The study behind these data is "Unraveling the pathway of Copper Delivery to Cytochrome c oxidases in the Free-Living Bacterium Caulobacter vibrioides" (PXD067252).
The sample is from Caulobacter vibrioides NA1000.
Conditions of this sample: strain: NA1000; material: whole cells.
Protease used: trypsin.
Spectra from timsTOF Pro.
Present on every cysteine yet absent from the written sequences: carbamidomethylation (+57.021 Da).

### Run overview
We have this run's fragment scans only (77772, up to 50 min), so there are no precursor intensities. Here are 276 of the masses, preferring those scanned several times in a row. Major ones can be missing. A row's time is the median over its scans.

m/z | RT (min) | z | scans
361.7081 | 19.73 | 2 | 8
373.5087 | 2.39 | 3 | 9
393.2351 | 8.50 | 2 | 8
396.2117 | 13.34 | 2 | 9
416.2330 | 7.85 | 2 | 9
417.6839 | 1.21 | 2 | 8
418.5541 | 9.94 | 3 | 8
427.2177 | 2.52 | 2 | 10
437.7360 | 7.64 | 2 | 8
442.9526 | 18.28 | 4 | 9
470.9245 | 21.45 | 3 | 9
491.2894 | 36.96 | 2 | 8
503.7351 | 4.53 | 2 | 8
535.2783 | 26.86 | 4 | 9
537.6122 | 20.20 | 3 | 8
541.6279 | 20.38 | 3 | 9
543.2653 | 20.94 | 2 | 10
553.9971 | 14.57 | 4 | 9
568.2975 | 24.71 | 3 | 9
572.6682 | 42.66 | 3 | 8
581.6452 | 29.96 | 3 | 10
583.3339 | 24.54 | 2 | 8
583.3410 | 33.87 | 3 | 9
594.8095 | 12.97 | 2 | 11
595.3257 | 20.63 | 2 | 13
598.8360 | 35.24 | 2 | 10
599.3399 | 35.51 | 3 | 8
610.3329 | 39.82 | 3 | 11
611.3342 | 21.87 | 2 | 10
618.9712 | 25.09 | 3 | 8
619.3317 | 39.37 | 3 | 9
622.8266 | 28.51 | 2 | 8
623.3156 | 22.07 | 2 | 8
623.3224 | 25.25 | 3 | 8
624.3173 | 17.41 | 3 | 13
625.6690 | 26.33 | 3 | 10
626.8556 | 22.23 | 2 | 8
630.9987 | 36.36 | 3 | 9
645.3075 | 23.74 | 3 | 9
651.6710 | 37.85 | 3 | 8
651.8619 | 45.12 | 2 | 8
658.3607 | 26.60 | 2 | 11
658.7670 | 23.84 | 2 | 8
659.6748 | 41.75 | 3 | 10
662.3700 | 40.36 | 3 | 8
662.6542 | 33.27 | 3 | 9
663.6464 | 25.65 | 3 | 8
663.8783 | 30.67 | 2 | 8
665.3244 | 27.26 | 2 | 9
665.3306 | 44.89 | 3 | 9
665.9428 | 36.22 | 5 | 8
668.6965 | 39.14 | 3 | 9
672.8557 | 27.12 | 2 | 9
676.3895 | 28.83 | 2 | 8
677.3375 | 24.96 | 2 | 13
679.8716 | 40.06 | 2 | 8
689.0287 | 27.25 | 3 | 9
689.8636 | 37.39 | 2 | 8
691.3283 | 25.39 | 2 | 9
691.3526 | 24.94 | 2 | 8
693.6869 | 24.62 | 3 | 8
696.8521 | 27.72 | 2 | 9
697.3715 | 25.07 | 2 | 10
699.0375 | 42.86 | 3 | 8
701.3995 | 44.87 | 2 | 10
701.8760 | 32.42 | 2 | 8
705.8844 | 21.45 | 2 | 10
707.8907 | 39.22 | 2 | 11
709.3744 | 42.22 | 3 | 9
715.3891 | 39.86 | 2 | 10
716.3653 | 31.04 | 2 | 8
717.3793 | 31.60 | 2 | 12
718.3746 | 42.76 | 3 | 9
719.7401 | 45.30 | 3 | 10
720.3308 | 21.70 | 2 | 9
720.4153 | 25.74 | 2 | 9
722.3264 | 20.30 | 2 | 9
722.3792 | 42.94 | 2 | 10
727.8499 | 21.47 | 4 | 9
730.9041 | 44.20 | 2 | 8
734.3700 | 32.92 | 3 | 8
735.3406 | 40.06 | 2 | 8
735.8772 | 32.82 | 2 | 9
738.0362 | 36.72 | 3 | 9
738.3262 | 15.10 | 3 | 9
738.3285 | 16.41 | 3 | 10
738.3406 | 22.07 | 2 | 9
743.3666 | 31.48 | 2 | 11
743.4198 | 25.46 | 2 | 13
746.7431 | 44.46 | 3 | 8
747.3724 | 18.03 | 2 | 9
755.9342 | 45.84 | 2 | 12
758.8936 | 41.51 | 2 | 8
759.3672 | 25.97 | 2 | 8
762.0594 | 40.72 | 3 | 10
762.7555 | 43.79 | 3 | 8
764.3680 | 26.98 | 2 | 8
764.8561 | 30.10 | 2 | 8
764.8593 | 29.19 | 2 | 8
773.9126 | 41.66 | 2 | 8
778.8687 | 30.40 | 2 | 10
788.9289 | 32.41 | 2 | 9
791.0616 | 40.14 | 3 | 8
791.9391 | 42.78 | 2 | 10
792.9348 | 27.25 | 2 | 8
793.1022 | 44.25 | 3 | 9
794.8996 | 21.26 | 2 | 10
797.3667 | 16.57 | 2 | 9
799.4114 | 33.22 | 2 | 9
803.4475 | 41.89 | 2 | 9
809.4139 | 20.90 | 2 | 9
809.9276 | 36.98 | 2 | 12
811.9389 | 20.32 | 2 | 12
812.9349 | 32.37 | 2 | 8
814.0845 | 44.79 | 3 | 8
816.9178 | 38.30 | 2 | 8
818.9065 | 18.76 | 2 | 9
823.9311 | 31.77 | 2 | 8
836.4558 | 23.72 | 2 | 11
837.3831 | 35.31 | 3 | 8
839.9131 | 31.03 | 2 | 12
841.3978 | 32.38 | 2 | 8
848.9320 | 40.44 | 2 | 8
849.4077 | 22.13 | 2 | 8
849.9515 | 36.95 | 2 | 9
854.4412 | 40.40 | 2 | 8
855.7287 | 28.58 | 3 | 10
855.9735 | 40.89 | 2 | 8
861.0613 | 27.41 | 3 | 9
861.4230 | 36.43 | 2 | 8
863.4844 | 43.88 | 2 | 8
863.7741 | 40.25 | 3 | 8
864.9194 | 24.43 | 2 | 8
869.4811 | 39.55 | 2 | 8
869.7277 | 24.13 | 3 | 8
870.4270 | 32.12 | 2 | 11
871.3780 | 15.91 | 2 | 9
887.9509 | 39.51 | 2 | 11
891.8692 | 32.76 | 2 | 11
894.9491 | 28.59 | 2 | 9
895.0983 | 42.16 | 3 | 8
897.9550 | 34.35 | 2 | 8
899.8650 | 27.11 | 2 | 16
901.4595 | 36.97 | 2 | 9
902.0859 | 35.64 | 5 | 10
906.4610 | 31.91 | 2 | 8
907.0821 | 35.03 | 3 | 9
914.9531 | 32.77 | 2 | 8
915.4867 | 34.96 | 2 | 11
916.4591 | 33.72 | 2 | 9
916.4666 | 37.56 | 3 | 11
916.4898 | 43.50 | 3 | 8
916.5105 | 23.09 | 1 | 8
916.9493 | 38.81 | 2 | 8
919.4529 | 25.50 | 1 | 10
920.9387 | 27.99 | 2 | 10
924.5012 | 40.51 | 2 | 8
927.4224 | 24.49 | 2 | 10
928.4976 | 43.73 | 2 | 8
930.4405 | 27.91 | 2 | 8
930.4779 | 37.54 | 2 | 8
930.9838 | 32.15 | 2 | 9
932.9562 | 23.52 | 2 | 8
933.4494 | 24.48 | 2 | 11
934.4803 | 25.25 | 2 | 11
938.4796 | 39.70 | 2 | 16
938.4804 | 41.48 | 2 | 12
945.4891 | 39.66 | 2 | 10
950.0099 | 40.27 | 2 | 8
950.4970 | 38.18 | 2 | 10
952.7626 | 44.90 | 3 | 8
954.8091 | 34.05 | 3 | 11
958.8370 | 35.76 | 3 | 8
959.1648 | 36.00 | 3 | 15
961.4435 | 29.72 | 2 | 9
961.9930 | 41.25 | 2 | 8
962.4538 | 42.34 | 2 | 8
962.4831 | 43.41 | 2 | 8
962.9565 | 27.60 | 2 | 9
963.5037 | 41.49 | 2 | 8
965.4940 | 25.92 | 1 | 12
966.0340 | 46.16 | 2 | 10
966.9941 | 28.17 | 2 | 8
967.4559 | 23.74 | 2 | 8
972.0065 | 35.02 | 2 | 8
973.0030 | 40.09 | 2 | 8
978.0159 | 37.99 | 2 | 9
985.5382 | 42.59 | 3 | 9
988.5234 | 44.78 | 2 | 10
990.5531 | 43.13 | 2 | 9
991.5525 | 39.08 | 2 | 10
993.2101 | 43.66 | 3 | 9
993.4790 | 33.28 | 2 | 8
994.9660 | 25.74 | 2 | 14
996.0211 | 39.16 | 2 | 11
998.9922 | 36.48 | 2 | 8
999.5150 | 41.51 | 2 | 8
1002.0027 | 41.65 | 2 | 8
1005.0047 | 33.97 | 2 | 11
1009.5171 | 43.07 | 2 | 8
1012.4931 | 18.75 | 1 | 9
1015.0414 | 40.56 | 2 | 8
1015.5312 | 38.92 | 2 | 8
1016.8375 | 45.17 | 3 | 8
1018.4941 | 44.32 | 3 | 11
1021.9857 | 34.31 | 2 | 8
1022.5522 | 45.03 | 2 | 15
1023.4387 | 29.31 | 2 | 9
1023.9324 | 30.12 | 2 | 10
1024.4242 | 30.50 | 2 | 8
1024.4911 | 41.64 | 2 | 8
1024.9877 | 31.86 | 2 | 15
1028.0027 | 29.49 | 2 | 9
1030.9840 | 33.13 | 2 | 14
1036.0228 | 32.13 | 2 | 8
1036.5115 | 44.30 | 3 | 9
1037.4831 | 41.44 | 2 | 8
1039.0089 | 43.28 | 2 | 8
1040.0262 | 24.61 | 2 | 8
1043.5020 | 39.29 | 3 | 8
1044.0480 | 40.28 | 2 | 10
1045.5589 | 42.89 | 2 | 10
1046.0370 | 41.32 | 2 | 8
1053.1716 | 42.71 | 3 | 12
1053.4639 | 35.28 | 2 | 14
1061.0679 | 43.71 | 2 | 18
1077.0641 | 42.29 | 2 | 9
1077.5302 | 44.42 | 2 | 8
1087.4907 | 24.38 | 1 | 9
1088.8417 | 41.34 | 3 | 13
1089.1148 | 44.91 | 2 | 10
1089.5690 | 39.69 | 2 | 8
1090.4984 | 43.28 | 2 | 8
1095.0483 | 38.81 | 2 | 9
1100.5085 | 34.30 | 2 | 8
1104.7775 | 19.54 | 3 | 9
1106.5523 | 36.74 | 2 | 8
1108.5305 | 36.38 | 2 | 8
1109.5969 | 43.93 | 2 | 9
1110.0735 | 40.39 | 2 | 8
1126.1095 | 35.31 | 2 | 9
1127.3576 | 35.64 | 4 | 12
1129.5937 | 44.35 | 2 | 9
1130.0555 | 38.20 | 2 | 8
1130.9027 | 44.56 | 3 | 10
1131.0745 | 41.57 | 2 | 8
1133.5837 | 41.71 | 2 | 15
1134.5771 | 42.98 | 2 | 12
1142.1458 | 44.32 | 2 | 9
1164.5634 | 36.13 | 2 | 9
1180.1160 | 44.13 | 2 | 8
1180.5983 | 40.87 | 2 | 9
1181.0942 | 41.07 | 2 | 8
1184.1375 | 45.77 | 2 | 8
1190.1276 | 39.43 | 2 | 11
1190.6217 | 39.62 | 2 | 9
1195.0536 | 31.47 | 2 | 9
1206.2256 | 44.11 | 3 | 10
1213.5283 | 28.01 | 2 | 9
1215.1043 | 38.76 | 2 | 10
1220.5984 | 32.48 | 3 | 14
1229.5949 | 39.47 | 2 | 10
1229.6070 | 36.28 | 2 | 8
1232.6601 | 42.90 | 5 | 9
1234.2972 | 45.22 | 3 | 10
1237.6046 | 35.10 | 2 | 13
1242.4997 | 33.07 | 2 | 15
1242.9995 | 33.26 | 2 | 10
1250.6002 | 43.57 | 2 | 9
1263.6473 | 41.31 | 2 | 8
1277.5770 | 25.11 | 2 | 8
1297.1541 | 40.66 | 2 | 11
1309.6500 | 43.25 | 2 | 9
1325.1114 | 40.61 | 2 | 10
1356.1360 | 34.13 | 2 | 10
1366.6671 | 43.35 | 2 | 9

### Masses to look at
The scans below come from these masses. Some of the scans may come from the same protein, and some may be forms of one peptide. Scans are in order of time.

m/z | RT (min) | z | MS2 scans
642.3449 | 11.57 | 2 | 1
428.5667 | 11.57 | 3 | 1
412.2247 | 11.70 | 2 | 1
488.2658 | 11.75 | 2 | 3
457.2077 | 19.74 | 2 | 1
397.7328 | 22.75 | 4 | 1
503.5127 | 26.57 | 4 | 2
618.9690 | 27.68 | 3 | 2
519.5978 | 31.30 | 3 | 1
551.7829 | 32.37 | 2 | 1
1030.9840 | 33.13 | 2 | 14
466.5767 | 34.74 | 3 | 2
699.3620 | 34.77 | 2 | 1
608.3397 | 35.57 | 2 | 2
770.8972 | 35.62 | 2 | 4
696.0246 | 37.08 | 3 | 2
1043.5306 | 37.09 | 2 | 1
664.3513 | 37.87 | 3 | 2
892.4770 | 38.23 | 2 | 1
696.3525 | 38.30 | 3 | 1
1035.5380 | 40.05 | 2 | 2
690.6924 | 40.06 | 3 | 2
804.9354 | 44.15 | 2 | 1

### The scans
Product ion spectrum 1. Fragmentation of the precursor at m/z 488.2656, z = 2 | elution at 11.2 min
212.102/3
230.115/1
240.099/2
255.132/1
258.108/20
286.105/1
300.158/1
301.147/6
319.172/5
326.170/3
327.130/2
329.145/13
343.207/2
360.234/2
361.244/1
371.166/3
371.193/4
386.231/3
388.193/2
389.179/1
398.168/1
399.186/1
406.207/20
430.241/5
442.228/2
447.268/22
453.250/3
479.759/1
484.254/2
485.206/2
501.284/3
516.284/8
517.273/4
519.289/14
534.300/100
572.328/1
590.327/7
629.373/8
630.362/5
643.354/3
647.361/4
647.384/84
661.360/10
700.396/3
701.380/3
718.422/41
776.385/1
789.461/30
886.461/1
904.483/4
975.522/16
Marked peaks: 360.234 (y_3 +GRK), 447.268 (y_4 +S), 534.300 (y_5 +S), 647.384 (y_6 +L), 718.422 (y_7 +A), 789.461 (y_8 +A), 904.483 (y_9 +D), 258.108 (b_3 +ADA), 329.145 (b_4 +A), 442.228 (b_5 +L), 343.207 (y_3-NH3), 430.241 (y_4-NH3), 516.284 (y_5-H2O), 517.273 (y_5-NH3), 629.373 (y_6-H2O), 630.362 (y_6-NH3), 386.231 (y_8-H2O++), 240.099 (b_3-H2O), 406.207 (b_9-H2O++), 230.115 (a_3), 975.522 (parent), 371.193 (int. DAAL), 388.193 (int. SSGR)
Likeliest peptide: ADAALSSGRK
Reliability: 99%
Source protein: Small ribosomal subunit protein uS19 (rpsS, B8H4D8)

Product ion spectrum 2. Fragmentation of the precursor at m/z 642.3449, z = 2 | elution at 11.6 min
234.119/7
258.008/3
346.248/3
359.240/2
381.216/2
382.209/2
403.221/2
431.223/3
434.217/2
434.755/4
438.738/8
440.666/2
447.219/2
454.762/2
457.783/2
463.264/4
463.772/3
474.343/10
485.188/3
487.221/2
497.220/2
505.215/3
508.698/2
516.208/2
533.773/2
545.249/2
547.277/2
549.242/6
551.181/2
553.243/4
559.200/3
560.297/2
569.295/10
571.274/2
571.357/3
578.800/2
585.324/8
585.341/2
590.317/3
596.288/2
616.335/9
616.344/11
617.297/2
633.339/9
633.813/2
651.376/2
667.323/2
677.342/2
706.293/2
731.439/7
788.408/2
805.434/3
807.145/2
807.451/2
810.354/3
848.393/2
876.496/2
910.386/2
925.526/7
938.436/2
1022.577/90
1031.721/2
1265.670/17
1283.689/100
Marked peaks: 346.248 (y_3 +KAK), 474.343 (y_4 +K), 731.439 (y_7 +AAD), 434.755 (y_8++ +H), 925.526 (y_9 +G), 463.264 (y_9++), 1022.577 (y_10 +P), 585.324 (y_11++ +F), 553.243 (b_5), 810.354 (b_8 +AAD), 938.436 (b_9 +K), 533.773 (b_10++ +K), 569.295 (b_11++ +A), 571.357 (y_5-H2O), 560.297 (b_11-H2O++), 633.339 (parent-H2O++), 1283.689 (parent), 434.217 (int. PGHAA), 549.242 (int. PGHAAD)
Likeliest peptide: NFPGHAADKKAK
Reliability: 99%
Source protein: Small ribosomal subunit protein uS19 (rpsS, B8H4D8)

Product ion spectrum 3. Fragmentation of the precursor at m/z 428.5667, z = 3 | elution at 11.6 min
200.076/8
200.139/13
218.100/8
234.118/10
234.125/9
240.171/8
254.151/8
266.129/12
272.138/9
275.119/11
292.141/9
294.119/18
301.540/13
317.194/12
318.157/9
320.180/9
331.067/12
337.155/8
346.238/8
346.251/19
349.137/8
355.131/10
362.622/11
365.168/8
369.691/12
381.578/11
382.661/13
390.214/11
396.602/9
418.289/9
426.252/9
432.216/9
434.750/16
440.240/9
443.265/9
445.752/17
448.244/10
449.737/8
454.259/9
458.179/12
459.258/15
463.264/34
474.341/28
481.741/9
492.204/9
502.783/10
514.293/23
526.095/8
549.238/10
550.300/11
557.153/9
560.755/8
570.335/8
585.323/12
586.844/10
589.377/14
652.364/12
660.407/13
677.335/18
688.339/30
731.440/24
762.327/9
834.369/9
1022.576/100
Same neutral mass as scan 2, in a different charge state and at about the same time. The peaks in common include that scan's y_3, y_4, y_7, y_8++, y_9++, y_10 and y_11++.
Marked peaks: 346.251 (y_3 +KAK), 474.341 (y_4 +K), 589.377 (y_5 +D), 660.407 (y_6 +A), 731.440 (y_7 +A), 434.750 (y_8++ +H), 463.264 (y_9++ +G), 1022.576 (y_10 +P), 585.323 (y_11++ +F), 200.139 (y_2-H2O), 454.259 (y_9-H2O++), 502.783 (y_10-H2O++), 234.125 (a_2), 292.141 (int. PGH), 443.265 (int. ADKK), 549.238 (int. PGHAAD)
Likeliest peptide: NFPGHAADKKAK
Reliability: 99%
Source protein: Small ribosomal subunit protein uS19 (rpsS, B8H4D8)

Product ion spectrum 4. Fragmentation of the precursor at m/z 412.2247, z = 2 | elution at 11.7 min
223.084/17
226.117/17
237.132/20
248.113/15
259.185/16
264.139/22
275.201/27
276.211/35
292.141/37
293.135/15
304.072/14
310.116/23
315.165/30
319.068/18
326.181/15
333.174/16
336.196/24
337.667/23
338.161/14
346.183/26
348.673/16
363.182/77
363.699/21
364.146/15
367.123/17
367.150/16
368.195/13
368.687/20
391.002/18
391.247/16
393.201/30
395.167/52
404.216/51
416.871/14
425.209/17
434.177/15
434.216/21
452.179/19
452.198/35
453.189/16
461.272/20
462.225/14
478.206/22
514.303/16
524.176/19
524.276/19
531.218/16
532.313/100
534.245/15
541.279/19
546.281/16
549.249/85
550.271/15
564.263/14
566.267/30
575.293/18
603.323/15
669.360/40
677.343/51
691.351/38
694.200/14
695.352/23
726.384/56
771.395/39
Marked peaks: 461.272 (y_4), 532.313 (y_5 +A), 669.360 (y_6 +H), 726.384 (y_7 +G), 363.699 (y_7++), 292.141 (b_3 +PGH), 363.182 (b_4 +A), 434.216 (b_5 +A), 549.249 (b_6 +D), 677.343 (b_7 +K), 514.303 (y_5-H2O), 326.181 (y_6-H2O++), 315.165 (int. ADK), 395.167 (int. HAAD)
Likeliest peptide: PGHAADKK
Reliability: 99%
Source protein: Small ribosomal subunit protein uS19 (rpsS, B8H4D8)

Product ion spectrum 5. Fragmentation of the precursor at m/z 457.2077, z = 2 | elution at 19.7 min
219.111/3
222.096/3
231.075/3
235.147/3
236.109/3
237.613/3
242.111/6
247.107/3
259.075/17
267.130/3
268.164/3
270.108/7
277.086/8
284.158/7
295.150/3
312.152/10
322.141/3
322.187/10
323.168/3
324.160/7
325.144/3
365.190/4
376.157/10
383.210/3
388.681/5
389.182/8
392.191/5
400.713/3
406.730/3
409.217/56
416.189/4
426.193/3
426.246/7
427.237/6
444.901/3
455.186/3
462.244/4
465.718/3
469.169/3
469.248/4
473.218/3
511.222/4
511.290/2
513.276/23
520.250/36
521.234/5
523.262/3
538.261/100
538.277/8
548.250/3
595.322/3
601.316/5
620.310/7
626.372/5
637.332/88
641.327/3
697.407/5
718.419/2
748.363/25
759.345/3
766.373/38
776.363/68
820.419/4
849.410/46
Marked peaks: 322.187 (y_2 +FR), 409.217 (y_3 +S), 538.261 (y_4 +E), 637.332 (y_5 +V), 766.373 (y_6 +E), 277.086 (b_2 +M[Oxidation]E), 376.157 (b_3 +V), 392.191 (y_3-NH3), 520.250 (y_4-H2O), 521.234 (y_4-NH3), 620.310 (y_5-NH3), 748.363 (y_6-H2O), 259.075 (b_2-H2O)
Likeliest peptide: M[Oxidation]EVESFR
Reliability: 99%
Source protein: Cytochrome bd-type quinol oxidase, subunit 1 cydA (cydA, A0A0H3C6B6)

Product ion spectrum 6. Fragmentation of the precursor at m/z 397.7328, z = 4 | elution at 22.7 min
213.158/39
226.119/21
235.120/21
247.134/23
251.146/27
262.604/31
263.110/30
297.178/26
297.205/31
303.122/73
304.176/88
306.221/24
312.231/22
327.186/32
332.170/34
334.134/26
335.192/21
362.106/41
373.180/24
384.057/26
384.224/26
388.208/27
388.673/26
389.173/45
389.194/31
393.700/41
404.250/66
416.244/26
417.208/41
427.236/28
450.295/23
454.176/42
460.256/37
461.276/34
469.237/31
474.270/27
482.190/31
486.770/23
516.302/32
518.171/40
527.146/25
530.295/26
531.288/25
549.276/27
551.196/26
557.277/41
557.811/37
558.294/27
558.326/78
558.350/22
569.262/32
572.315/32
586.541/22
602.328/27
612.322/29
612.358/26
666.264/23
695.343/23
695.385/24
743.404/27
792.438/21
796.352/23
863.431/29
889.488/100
Marked peaks: 404.250 (y_4), 461.276 (y_5 +G), 558.326 (y_6 +P), 695.385 (y_7 +H), 792.438 (y_8 +P), 889.488 (y_9 +P), 213.158 (b_2 +LV), 312.231 (b_3 +V), 388.208 (y_8-NH3++)
Likeliest peptide: LVVLHHPPHPGAVSK
Reliability: 99%
Source protein: Phosphohydrolase, Icc family (CCNA_01216, A0A0H3C7L2)

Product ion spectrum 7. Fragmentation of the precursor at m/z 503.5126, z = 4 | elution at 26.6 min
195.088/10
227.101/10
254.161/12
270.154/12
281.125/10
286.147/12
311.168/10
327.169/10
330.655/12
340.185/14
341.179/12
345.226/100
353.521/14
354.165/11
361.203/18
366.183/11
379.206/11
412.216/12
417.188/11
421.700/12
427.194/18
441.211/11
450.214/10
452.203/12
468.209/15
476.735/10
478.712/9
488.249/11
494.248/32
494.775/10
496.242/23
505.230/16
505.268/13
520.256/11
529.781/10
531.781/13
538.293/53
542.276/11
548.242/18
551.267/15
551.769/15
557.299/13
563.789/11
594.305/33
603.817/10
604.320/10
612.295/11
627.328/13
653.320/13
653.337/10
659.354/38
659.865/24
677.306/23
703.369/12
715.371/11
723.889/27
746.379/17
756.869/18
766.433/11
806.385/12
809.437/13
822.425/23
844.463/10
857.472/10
Marked peaks: 345.226 (y_3 +AVR), 270.154 (y_5++ +GH), 822.425 (y_8 +PEG), 538.293 (y_10++ +PR), 659.354 (y_12++ +IE), 723.889 (y_13++ +E), 844.463 (y_15++ +QI), 452.203 (b_3 +WHQ), 529.781 (y_10-NH3++), 594.305 (y_11-NH3++), 715.371 (y_13-NH3++), 677.306 (b_5-NH3), 756.869 (b_13-NH3++), 340.185 (int. IEP)
Likeliest peptide: WHQIEIEPRPEGGHAVR
Reliability: 99%
Source protein: Phosphohydrolase, Icc family (CCNA_01216, A0A0H3C7L2)

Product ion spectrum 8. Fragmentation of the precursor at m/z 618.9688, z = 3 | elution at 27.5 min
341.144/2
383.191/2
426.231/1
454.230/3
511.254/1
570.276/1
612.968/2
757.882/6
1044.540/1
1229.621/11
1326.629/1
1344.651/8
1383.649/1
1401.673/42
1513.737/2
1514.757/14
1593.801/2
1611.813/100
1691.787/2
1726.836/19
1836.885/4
Marked peaks: none
Likeliest peptide: unknown

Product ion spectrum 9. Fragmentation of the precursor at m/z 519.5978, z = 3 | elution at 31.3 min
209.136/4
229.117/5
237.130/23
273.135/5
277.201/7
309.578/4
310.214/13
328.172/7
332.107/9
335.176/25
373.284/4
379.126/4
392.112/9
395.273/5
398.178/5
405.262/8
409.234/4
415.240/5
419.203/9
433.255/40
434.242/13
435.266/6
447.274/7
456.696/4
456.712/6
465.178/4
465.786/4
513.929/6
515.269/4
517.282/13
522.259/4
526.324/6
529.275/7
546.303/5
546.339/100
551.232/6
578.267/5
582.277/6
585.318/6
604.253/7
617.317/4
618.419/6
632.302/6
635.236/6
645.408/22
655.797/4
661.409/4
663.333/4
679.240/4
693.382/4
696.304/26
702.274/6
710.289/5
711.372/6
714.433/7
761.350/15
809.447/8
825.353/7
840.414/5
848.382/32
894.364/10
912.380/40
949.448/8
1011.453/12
Marked peaks: 335.176 (y_3 +GMK), 434.242 (y_4 +V), 696.304 (y_6 +DM[Oxidation]), 825.353 (y_7 +E), 912.380 (y_8 +S), 456.696 (y_8++), 1011.453 (y_9 +V), 237.130 (b_2 +HV), 433.255 (b_4 +PV), 546.339 (b_5 +L), 645.408 (b_6 +V), 517.282 (y_5-CH4SO), 761.350 (y_7-CH4SO), 848.382 (y_8-CH4SO), 894.364 (y_8-H2O), 415.240 (b_4-H2O), 714.433 (b_7-H2O), 209.136 (a_2), 405.262 (a_4), 513.929 (parent-NH3+++), 310.214 (int. PVL), 332.107 (int. SED), 392.112 (int. EDM[Oxidation])
Likeliest peptide: HVPVLVSEDM[Oxidation]VGMK
Reliability: 99%
Source protein: Small ribosomal subunit protein uS19 (rpsS, B8H4D8)

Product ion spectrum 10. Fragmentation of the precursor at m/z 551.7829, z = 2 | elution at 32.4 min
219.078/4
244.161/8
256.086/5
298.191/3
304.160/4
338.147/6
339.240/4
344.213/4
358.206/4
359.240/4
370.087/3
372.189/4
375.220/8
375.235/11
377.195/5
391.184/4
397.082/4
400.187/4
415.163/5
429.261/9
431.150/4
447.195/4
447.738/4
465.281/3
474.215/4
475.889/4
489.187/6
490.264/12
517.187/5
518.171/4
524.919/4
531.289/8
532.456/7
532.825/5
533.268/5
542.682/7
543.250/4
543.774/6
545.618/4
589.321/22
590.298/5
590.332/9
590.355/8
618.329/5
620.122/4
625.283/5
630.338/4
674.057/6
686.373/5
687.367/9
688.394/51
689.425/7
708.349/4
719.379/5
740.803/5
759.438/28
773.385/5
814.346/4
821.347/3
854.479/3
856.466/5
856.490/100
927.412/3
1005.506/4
Marked peaks: 375.235 (y_3 +LSR), 490.264 (y_4 +D), 589.321 (y_5 +V), 688.394 (y_6 +V), 759.438 (y_7 +A), 856.490 (y_8 +P), 415.163 (b_4), 358.206 (y_3-NH3), 219.078 (a_2)
Likeliest peptide: MDPAVVDLSR
Reliability: 99%
Source protein: Cytochrome bd-type quinol oxidase, subunit 1 cydA (cydA, A0A0H3C6B6)

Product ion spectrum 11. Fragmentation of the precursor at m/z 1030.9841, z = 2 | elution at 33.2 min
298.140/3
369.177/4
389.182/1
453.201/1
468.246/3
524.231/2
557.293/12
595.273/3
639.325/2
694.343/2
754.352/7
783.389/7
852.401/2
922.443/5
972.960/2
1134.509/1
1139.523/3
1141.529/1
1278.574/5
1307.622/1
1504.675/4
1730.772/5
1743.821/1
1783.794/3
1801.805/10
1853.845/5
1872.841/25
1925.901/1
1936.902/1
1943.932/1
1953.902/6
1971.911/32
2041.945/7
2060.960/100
Marked peaks: 557.293 (y_6), 783.389 (y_8 +PE), 1139.523 (y_12), 1307.622 (y_14 +PA), 1743.821 (y_18), 389.182 (b_4), 639.325 (b_6 +LH), 754.352 (b_7 +D), 922.443 (b_9 +PA), 1278.574 (b_13), 1504.675 (b_15 +PE), 1730.772 (b_17 +PE), 1801.805 (b_18 +A), 1872.841 (b_19 +A), 1971.911 (b_20 +V), 1783.794 (b_18-H2O), 1953.902 (b_20-H2O), 2060.960 (parent), 298.140 (int. PEA), 369.177 (int. PEAA), 453.201 (int. PEPE), 468.246 (int. PEAAV), 595.273 (int. PEPEAA)
Likeliest peptide: GPYALHDPAPDGSPEPEAAVA
Reliability: 99%
Source protein: Cytochrome bd-type quinol oxidase, subunit 1 cydA (cydA, A0A0H3C6B6)

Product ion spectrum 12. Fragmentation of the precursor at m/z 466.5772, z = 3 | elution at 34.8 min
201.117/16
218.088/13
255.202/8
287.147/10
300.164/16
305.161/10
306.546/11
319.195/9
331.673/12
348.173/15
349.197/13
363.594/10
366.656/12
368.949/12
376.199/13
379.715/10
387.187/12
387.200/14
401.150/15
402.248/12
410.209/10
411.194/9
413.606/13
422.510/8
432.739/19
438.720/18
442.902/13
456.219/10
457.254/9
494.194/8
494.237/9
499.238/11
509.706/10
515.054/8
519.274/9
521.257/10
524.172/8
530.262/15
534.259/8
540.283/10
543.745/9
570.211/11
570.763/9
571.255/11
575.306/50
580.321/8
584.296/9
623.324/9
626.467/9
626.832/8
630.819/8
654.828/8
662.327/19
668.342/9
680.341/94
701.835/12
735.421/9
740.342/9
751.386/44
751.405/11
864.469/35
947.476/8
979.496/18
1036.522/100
Marked peaks: 387.187 (y_4), 680.341 (y_6 +HR), 751.386 (y_7 +A), 376.199 (y_7++), 864.469 (y_8 +L), 432.739 (y_8++), 979.496 (y_9 +D), 1036.522 (y_10 +G), 575.306 (y_11++ +L), 534.259 (b_5), 654.828 (b_12++), 662.327 (y_6-H2O), 331.673 (y_6-H2O++)
Likeliest peptide: FTLGDLAHRPEAA
Reliability: 99%
Source protein: Phosphohydrolase, Icc family (CCNA_01216, A0A0H3C7L2)

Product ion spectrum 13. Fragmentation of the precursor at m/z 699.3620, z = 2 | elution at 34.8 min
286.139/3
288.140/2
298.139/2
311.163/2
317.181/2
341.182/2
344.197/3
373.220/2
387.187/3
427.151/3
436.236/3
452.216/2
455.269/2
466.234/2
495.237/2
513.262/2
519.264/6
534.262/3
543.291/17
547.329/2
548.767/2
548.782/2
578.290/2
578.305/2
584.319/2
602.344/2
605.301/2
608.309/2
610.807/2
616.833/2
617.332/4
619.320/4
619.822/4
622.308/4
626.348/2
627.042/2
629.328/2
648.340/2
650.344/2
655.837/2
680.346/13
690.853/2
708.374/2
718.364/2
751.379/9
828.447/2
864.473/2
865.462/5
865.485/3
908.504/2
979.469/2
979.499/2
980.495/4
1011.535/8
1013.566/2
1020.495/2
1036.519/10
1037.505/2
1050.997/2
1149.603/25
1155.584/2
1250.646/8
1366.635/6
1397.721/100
Same neutral mass as scan 12, at another charge and at about the same time. The peaks in common include scan 12's b_5, y_4, y_6, y_7, y_8, y_9 and y_10.
Marked peaks: 387.187 (y_4), 543.291 (y_5 +R), 680.346 (y_6 +H), 751.379 (y_7 +A), 864.473 (y_8 +L), 979.499 (y_9 +D), 1036.519 (y_10 +G), 1149.603 (y_11 +L), 1250.646 (y_12 +T), 534.262 (b_5), 1011.535 (b_9), 619.320 (b_11++ +PE), 616.833 (y_12-H2O++), 344.197 (b_3-H2O), 629.328 (b_6-H2O), 610.807 (b_11-NH3++), 690.853 (parent-NH3++), 1397.721 (parent), 286.139 (int. LGD), 298.139 (int. PEA), 619.822 (b_11++ M+1)
Likeliest peptide: FTLGDLAHRPEAA
Reliability: 99%
Source protein: Phosphohydrolase, Icc family (CCNA_01216, A0A0H3C7L2)

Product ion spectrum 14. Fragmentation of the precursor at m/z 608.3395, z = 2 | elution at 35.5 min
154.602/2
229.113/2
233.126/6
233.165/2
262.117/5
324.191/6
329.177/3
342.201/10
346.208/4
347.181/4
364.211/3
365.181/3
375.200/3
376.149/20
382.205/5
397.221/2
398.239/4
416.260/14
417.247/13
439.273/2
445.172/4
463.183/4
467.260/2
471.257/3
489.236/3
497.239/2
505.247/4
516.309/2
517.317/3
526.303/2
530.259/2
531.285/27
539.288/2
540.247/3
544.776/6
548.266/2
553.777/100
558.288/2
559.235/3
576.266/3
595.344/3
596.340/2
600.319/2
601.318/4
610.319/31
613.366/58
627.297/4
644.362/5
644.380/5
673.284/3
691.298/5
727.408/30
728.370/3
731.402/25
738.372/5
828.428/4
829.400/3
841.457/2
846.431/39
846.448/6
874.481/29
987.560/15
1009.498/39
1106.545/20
Marked peaks: 346.208 (y_3 +QAK), 417.247 (y_4 +A), 516.309 (y_5 +V), 613.366 (y_6 +P), 727.408 (y_7 +N), 364.211 (y_7++), 874.481 (y_8 +F), 987.560 (y_9 +L), 342.201 (b_3 +EVL), 329.177 (y_3-NH3), 596.340 (y_6-NH3), 324.191 (b_3-H2O), 471.257 (b_4-H2O), 375.200 (int. LFN), 382.205 (int. NPVA), 467.260 (int. PVAQA)
Likeliest peptide: EVLFNPVAQAK
Reliability: 99%
Source protein: Cytochrome bd-type quinol oxidase, subunit 1 cydA (cydA, A0A0H3C6B6)

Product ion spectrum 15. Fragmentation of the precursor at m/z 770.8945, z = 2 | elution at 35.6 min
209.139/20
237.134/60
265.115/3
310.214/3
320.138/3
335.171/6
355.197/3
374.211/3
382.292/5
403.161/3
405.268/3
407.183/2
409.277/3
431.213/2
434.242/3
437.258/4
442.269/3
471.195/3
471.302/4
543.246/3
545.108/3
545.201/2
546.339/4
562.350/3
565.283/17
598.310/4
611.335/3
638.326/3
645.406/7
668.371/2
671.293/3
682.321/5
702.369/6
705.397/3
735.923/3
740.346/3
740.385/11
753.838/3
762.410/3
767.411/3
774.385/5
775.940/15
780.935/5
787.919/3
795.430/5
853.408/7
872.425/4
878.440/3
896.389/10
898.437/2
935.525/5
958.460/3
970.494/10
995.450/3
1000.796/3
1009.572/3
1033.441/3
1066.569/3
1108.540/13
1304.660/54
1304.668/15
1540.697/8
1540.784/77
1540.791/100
Compared with scan 9, the neutral mass is about 16.00 Da lighter. Recurring here: scan 9's b_2, b_5, b_6, y_3 and y_4. Moved by the same mass: scan 9's y_8 to 896.389, y_9 to 995.450.
Marked peaks: 335.171 (y_3 +GMK), 434.242 (y_4 +V), 565.283 (y_5 +M), 896.389 (y_8 +SED), 995.450 (y_9 +V), 1108.540 (y_10 +L), 1304.660 (y_12 +PV), 702.369 (y_13++ +V), 237.134 (b_2 +HV), 546.339 (b_5 +PVL), 645.406 (b_6 +V), 209.139 (a_2), 1540.784 (parent), 310.214 (int. PVL), 403.161 (int. DMVG), 409.277 (int. VPVL)
Likeliest peptide: HVPVLVSEDMVGMK
Reliability: 99%
Source protein: Small ribosomal subunit protein uS19 (rpsS, B8H4D8)

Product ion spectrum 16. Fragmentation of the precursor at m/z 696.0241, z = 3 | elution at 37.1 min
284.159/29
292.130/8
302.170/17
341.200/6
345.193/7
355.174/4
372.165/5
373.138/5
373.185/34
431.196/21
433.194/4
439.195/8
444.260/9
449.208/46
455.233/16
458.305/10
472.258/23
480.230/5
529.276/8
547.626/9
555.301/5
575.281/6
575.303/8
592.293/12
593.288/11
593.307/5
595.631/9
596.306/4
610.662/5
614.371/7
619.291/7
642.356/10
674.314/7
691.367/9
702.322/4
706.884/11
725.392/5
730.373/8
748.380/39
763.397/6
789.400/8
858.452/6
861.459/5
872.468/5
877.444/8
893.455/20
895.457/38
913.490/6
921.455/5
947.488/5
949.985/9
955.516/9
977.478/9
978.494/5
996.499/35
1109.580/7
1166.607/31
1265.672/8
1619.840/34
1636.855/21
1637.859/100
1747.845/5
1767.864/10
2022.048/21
Marked peaks: 341.200 (y_3 +GHK), 455.233 (y_4 +N), 592.293 (y_5 +H), 691.367 (y_6 +V), 748.380 (y_7 +G), 895.457 (y_8 +F), 996.499 (y_9 +T), 1109.580 (y_10 +L), 555.301 (y_10++), 1166.607 (y_11 +G), 1265.672 (y_12 +V), 706.884 (y_13++ +F), 1637.859 (y_15 +PQ), 595.631 (y_16+++ +M[Oxidation]), 302.170 (b_3 +STI), 449.208 (b_4 +M[Oxidation]), 674.314 (b_6 +PQ), 977.478 (b_9 +FVG), 978.494 (y_9-H2O), 575.303 (y_11-NH3++), 1619.840 (y_15-H2O), 1767.864 (y_16-NH3), 284.159 (b_3-H2O), 431.196 (b_4-H2O), 373.185 (int. PQF), 472.258 (int. PQFV), 529.276 (int. PQFVG)
Likeliest peptide: STIM[Oxidation]PQFVGLTFGVHNGHK
Reliability: 99%
Source protein: Small ribosomal subunit protein uS19 (rpsS, B8H4D8)

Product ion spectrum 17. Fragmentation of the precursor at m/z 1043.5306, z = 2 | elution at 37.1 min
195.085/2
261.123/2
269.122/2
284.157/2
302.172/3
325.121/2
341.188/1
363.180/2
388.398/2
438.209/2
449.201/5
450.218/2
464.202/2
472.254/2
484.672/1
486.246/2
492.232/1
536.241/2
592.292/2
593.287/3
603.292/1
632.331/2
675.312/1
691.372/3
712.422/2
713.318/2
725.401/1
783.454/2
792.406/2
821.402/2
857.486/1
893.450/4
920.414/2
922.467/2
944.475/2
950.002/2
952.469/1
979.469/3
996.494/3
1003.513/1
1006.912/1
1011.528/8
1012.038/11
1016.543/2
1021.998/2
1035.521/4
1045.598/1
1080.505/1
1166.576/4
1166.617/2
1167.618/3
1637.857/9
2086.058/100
Same neutral mass as scan 16, in a different charge state and at about the same time. The peaks in common include that scan's b_3, b_4, y_5, y_6, y_9, y_11 and y_15.
Marked peaks: 341.188 (y_3 +GHK), 592.292 (y_5 +HN), 691.372 (y_6 +V), 996.494 (y_9 +TFG), 1166.617 (y_11 +GL), 1637.857 (y_15), 302.172 (b_3 +STI), 449.201 (b_4 +M[Oxidation]), 821.402 (b_7 +PQF), 438.209 (y_4-NH3), 979.469 (y_9-NH3), 284.157 (b_3-H2O), 893.450 (b_17-NH3++), 1011.528 (parent-CH4SO++), 2086.058 (parent), 1012.038 (parent-CH4SO++ M+1), 1167.618 (y_11 M+1)
Likeliest peptide: STIM[Oxidation]PQFVGLTFGVHNGHK
Reliability: 90%
Source protein: Small ribosomal subunit protein uS19 (rpsS, B8H4D8)

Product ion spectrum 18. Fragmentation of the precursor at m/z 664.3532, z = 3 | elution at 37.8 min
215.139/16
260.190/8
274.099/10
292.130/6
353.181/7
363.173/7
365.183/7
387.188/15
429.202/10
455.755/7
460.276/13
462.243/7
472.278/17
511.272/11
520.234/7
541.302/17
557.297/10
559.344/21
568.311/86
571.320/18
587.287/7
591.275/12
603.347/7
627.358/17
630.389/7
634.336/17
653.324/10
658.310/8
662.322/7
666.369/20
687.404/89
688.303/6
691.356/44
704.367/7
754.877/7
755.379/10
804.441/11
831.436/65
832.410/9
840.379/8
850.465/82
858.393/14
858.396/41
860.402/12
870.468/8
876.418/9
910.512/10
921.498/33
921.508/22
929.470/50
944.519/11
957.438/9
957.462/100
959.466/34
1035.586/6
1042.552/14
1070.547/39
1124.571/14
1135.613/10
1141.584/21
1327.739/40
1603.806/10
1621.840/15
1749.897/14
Marked peaks: 460.276 (y_4), 559.344 (y_5 +V), 687.404 (y_7 +GA), 850.465 (y_8 +Y), 921.508 (y_9 +A), 858.396 (b_8), 957.462 (b_9 +V), 1070.547 (b_10 +I), 1141.584 (b_11 +A), 840.379 (b_8-H2O), 929.470 (a_9), 1042.552 (a_10), 292.130 (int. AYG), 387.188 (int. IESG)
Likeliest peptide: AEDRIESGVIAYGAVEALK
Reliability: 90%
Source protein: Cytochrome bd-type quinol oxidase, subunit 1 cydA (cydA, A0A0H3C6B6)
Probable co-eluting peptide: EIELADKFENLGAQM[Oxidation]IR (3+, m/z 665.01): 634.336 (y_5), 691.356 (y_6), 804.441 (y_7), 1621.840 (y_14)

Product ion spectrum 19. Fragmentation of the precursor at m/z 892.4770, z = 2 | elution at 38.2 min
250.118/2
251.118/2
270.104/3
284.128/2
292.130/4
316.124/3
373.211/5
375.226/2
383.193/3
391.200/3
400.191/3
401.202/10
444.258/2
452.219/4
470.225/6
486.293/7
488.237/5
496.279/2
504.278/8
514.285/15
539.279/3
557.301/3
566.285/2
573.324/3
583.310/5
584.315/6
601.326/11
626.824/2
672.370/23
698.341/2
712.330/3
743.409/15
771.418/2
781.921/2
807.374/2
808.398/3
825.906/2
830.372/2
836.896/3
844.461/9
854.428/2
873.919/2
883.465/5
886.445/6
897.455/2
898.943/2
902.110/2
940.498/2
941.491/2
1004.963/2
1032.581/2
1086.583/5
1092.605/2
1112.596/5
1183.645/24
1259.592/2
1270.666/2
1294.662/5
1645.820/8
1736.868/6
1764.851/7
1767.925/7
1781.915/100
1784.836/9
Marked peaks: 504.278 (y_4), 672.370 (y_6 +PA), 743.409 (y_7 +A), 844.461 (y_8 +T), 1086.583 (y_10 +LE), 1183.645 (y_11 +P), 1270.666 (y_12 +S), 401.202 (b_4), 514.285 (b_5 +L), 601.326 (b_6 +S), 940.498 (b_9 +PLE), 1112.596 (b_11 +TA), 557.301 (y_5-H2O), 626.824 (y_12-H2O++), 383.193 (b_4-H2O), 496.279 (b_5-H2O), 583.310 (b_6-H2O), 373.211 (a_4), 486.293 (a_5), 573.324 (a_6), 883.465 (parent-H2O++)
Likeliest peptide: LATDLSPLETAPASIER
Reliability: 99%
Source protein: PDZ domain trypsin-like serine protease (CCNA_03396, A0A0H3CET4)

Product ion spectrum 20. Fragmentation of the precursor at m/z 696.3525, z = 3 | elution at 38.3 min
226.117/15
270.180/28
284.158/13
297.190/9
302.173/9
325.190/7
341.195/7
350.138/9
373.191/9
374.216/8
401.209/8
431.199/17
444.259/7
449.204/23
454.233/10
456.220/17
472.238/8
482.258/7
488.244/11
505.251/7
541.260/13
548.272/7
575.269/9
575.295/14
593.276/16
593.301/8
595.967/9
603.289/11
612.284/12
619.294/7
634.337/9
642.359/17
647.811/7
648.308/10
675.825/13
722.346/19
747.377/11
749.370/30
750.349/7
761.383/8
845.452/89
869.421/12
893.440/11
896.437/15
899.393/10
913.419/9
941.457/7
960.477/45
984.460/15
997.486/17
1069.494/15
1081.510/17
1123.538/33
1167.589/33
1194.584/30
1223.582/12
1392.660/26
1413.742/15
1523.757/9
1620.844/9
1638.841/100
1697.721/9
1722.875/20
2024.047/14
Compared with scan 16, the neutral mass is about 0.99 Da heavier. Recurring here: scan 16's b_3, b_4 and y_3. Moved by the same mass: that scan's y_4 to 456.220, y_5 to 593.276, y_7 to 749.370, y_8 to 896.437, y_9 to 997.486.
Marked peaks: 341.195 (y_3 +GHK), 456.220 (y_4 +N[Deamidated]), 593.276 (y_5 +H), 749.370 (y_7 +GV), 896.437 (y_8 +F), 997.486 (y_9 +T), 1167.589 (y_11 +GL), 1413.742 (y_13 +FV), 1638.841 (y_15 +PQ), 893.440 (y_16++ +M[Oxidation]), 595.967 (y_16+++), 302.173 (b_3 +STI), 449.204 (b_4 +M[Oxidation]), 575.295 (y_11-H2O++), 1620.844 (y_15-H2O), 284.158 (b_3-H2O), 431.199 (b_4-H2O), 482.258 (b_5-CH4SO), 270.180 (int. VGL), 642.359 (int. PQFVGL)
Likeliest peptide: STIM[Oxidation]PQFVGLTFGVHN[Deamidated]GHK
Reliability: 99%
Source protein: Small ribosomal subunit protein uS19 (rpsS, B8H4D8)

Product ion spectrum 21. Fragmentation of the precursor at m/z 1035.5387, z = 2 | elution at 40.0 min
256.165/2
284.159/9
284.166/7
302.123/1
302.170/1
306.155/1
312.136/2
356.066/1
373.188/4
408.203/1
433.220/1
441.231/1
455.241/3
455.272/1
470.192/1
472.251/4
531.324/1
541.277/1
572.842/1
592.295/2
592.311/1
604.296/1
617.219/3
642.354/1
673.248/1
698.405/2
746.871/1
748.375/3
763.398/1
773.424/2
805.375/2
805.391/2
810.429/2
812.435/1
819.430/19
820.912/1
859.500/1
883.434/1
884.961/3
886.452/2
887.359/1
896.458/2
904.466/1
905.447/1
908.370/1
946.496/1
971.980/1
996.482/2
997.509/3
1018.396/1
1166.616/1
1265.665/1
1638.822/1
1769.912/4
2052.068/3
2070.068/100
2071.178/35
Compared with scan 17, this peptide measures about 15.98 Da lighter. The peaks in common include scan 17's b_3, y_5, y_9 and y_11. Moved by the same mass: that scan's b_4 to 433.220.
Marked peaks: 284.166 (y_2 +HK), 455.241 (y_4 +NG), 592.295 (y_5 +H), 748.375 (y_7 +GV), 996.482 (y_9 +TF), 1166.616 (y_11 +GL), 1265.665 (y_12 +V), 819.430 (y_15++ +PQF), 884.961 (y_16++ +M), 302.170 (b_3 +STI), 433.220 (b_4 +M), 805.391 (b_7 +PQF), 904.466 (b_8 +V), 810.429 (y_15-H2O++), 284.159 (b_3-H2O), 886.452 (b_8-H2O), 2070.068 (parent), 373.188 (int. PQF)
Likeliest peptide: STIMPQFVGLTFGVHNGHK
Reliability: 99%
Source protein: Small ribosomal subunit protein uS19 (rpsS, B8H4D8)

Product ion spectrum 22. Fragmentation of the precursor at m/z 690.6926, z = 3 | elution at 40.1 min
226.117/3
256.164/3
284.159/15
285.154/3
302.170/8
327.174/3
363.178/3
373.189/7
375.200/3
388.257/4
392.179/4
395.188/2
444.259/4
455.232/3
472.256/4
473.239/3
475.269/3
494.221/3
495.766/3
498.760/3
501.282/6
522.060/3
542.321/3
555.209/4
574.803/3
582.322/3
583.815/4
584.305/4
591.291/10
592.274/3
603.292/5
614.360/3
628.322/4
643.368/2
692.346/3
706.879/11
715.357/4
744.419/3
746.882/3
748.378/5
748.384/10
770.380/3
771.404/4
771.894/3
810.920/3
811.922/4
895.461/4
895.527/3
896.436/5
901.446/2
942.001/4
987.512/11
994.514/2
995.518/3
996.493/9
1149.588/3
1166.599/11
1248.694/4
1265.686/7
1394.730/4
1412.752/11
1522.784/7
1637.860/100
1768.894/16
The same neutral mass as scan 21, in a different charge state and at about the same time. Shared peaks include scan 21's b_3, y_4, y_7, y_9, y_11 and y_12.
Marked peaks: 455.232 (y_4), 748.384 (y_7 +GVH), 895.461 (y_8 +F), 996.493 (y_9 +T), 498.760 (y_9++), 1166.599 (y_11 +GL), 583.815 (y_11++), 1265.686 (y_12 +V), 1412.752 (y_13 +F), 706.879 (y_13++), 1637.860 (y_15 +PQ), 1768.894 (y_16 +M), 302.170 (b_3 +STI), 1149.588 (y_11-NH3), 574.803 (y_11-H2O++), 1394.730 (y_13-H2O), 1522.784 (y_14-H2O), 810.920 (y_15-NH3++), 284.159 (b_3-H2O), 373.189 (int. PQF), 472.256 (int. PQFV)
Likeliest peptide: STIMPQFVGLTFGVHNGHK
Reliability: 99%
Source protein: Small ribosomal subunit protein uS19 (rpsS, B8H4D8)

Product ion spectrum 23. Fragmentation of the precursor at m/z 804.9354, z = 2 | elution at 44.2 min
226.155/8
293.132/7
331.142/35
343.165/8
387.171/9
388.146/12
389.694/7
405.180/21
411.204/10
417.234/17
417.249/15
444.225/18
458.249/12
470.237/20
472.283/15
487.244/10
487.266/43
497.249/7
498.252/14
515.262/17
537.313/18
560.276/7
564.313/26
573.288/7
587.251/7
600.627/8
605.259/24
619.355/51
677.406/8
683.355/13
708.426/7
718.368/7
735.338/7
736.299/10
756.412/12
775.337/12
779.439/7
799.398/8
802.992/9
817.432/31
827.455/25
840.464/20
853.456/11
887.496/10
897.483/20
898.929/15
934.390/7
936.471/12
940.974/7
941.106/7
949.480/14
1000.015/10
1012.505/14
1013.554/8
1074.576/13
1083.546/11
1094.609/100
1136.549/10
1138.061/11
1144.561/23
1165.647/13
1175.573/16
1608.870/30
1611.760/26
Marked peaks: 756.412 (y_7), 827.455 (y_8 +A), 1094.609 (y_11 +PAV), 1165.647 (y_12 +A), 331.142 (b_3 +SGW), 444.225 (b_4 +L), 515.262 (b_5 +A), 683.355 (b_7 +PA), 853.456 (b_9 +VA), 497.249 (b_5-H2O), 949.480 (b_11-H2O), 487.266 (a_5), 1608.870 (parent)
Likeliest peptide: SGWLAPAVAGGPAWLR
Reliability: 45%
Next best: SGWIAPAVAGGPAWLR - 45%
Source protein: Pilus assembly prepilin peptidase CpaA (cpaA, A0A0H3CDS6)

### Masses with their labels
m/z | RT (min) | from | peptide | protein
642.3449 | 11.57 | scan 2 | NFPGHAADKKAK | rpsS
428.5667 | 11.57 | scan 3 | NFPGHAADKKAK | rpsS
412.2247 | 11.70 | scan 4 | PGHAADKK | rpsS
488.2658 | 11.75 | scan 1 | ADAALSSGRK | rpsS
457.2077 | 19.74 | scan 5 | M[Oxidation]EVESFR | cydA
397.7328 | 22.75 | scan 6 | LVVLHHPPHPGAVSK | Phosphohydrolase, Icc family (A0A0H3C7L2)
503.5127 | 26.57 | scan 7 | WHQIEIEPRPEGGHAVR | Phosphohydrolase, Icc family (A0A0H3C7L2)
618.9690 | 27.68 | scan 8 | unassigned | -
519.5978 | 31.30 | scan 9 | HVPVLVSEDM[Oxidation]VGMK | rpsS
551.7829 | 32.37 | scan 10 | MDPAVVDLSR | cydA
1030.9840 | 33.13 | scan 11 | GPYALHDPAPDGSPEPEAAVA | cydA
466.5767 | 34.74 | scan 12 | FTLGDLAHRPEAA | Phosphohydrolase, Icc family (A0A0H3C7L2)
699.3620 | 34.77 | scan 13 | FTLGDLAHRPEAA | Phosphohydrolase, Icc family (A0A0H3C7L2)
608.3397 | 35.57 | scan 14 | EVLFNPVAQAK | cydA
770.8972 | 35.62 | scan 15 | HVPVLVSEDMVGMK | rpsS
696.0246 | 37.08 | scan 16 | STIM[Oxidation]PQFVGLTFGVHNGHK | rpsS
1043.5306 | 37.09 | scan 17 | STIM[Oxidation]PQFVGLTFGVHNGHK | rpsS
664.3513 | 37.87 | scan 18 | AEDRIESGVIAYGAVEALK | cydA
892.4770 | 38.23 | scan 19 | LATDLSPLETAPASIER | PDZ domain trypsin-like serine protease (A0A0H3CET4)
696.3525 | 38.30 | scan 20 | STIM[Oxidation]PQFVGLTFGVHN[Deamidated]GHK | rpsS
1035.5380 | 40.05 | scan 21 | STIMPQFVGLTFGVHNGHK | rpsS
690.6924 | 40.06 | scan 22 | STIMPQFVGLTFGVHNGHK | rpsS
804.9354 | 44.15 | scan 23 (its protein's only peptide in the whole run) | SGWLAPAVAGGPAWLR (I or L uncertain) | cpaA (rests on one peptide)

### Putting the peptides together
- Scans 1, 2, 3, 4, 9, 15, 16, 17, 20, 21 and 22: 5 peptides of Small ribosomal subunit protein uS19 (rpsS, B8H4D8). These scans cover residues 19-28, 38-70 and 79-90 of its 92 residues.
- Scans 5, 10, 11, 14 and 18: 5 peptides of Cytochrome bd-type quinol oxidase, subunit 1 cydA (cydA, A0A0H3C6B6). These scans cover residues 1-10, 167-184, 315-333 and 500-520 of its 520 residues.
- Scans 6, 7, 12 and 13: 3 peptides of Phosphohydrolase, Icc family (CCNA_01216, A0A0H3C7L2). These scans cover residues 181-195, 258-274 and 293-305 of its 305 residues.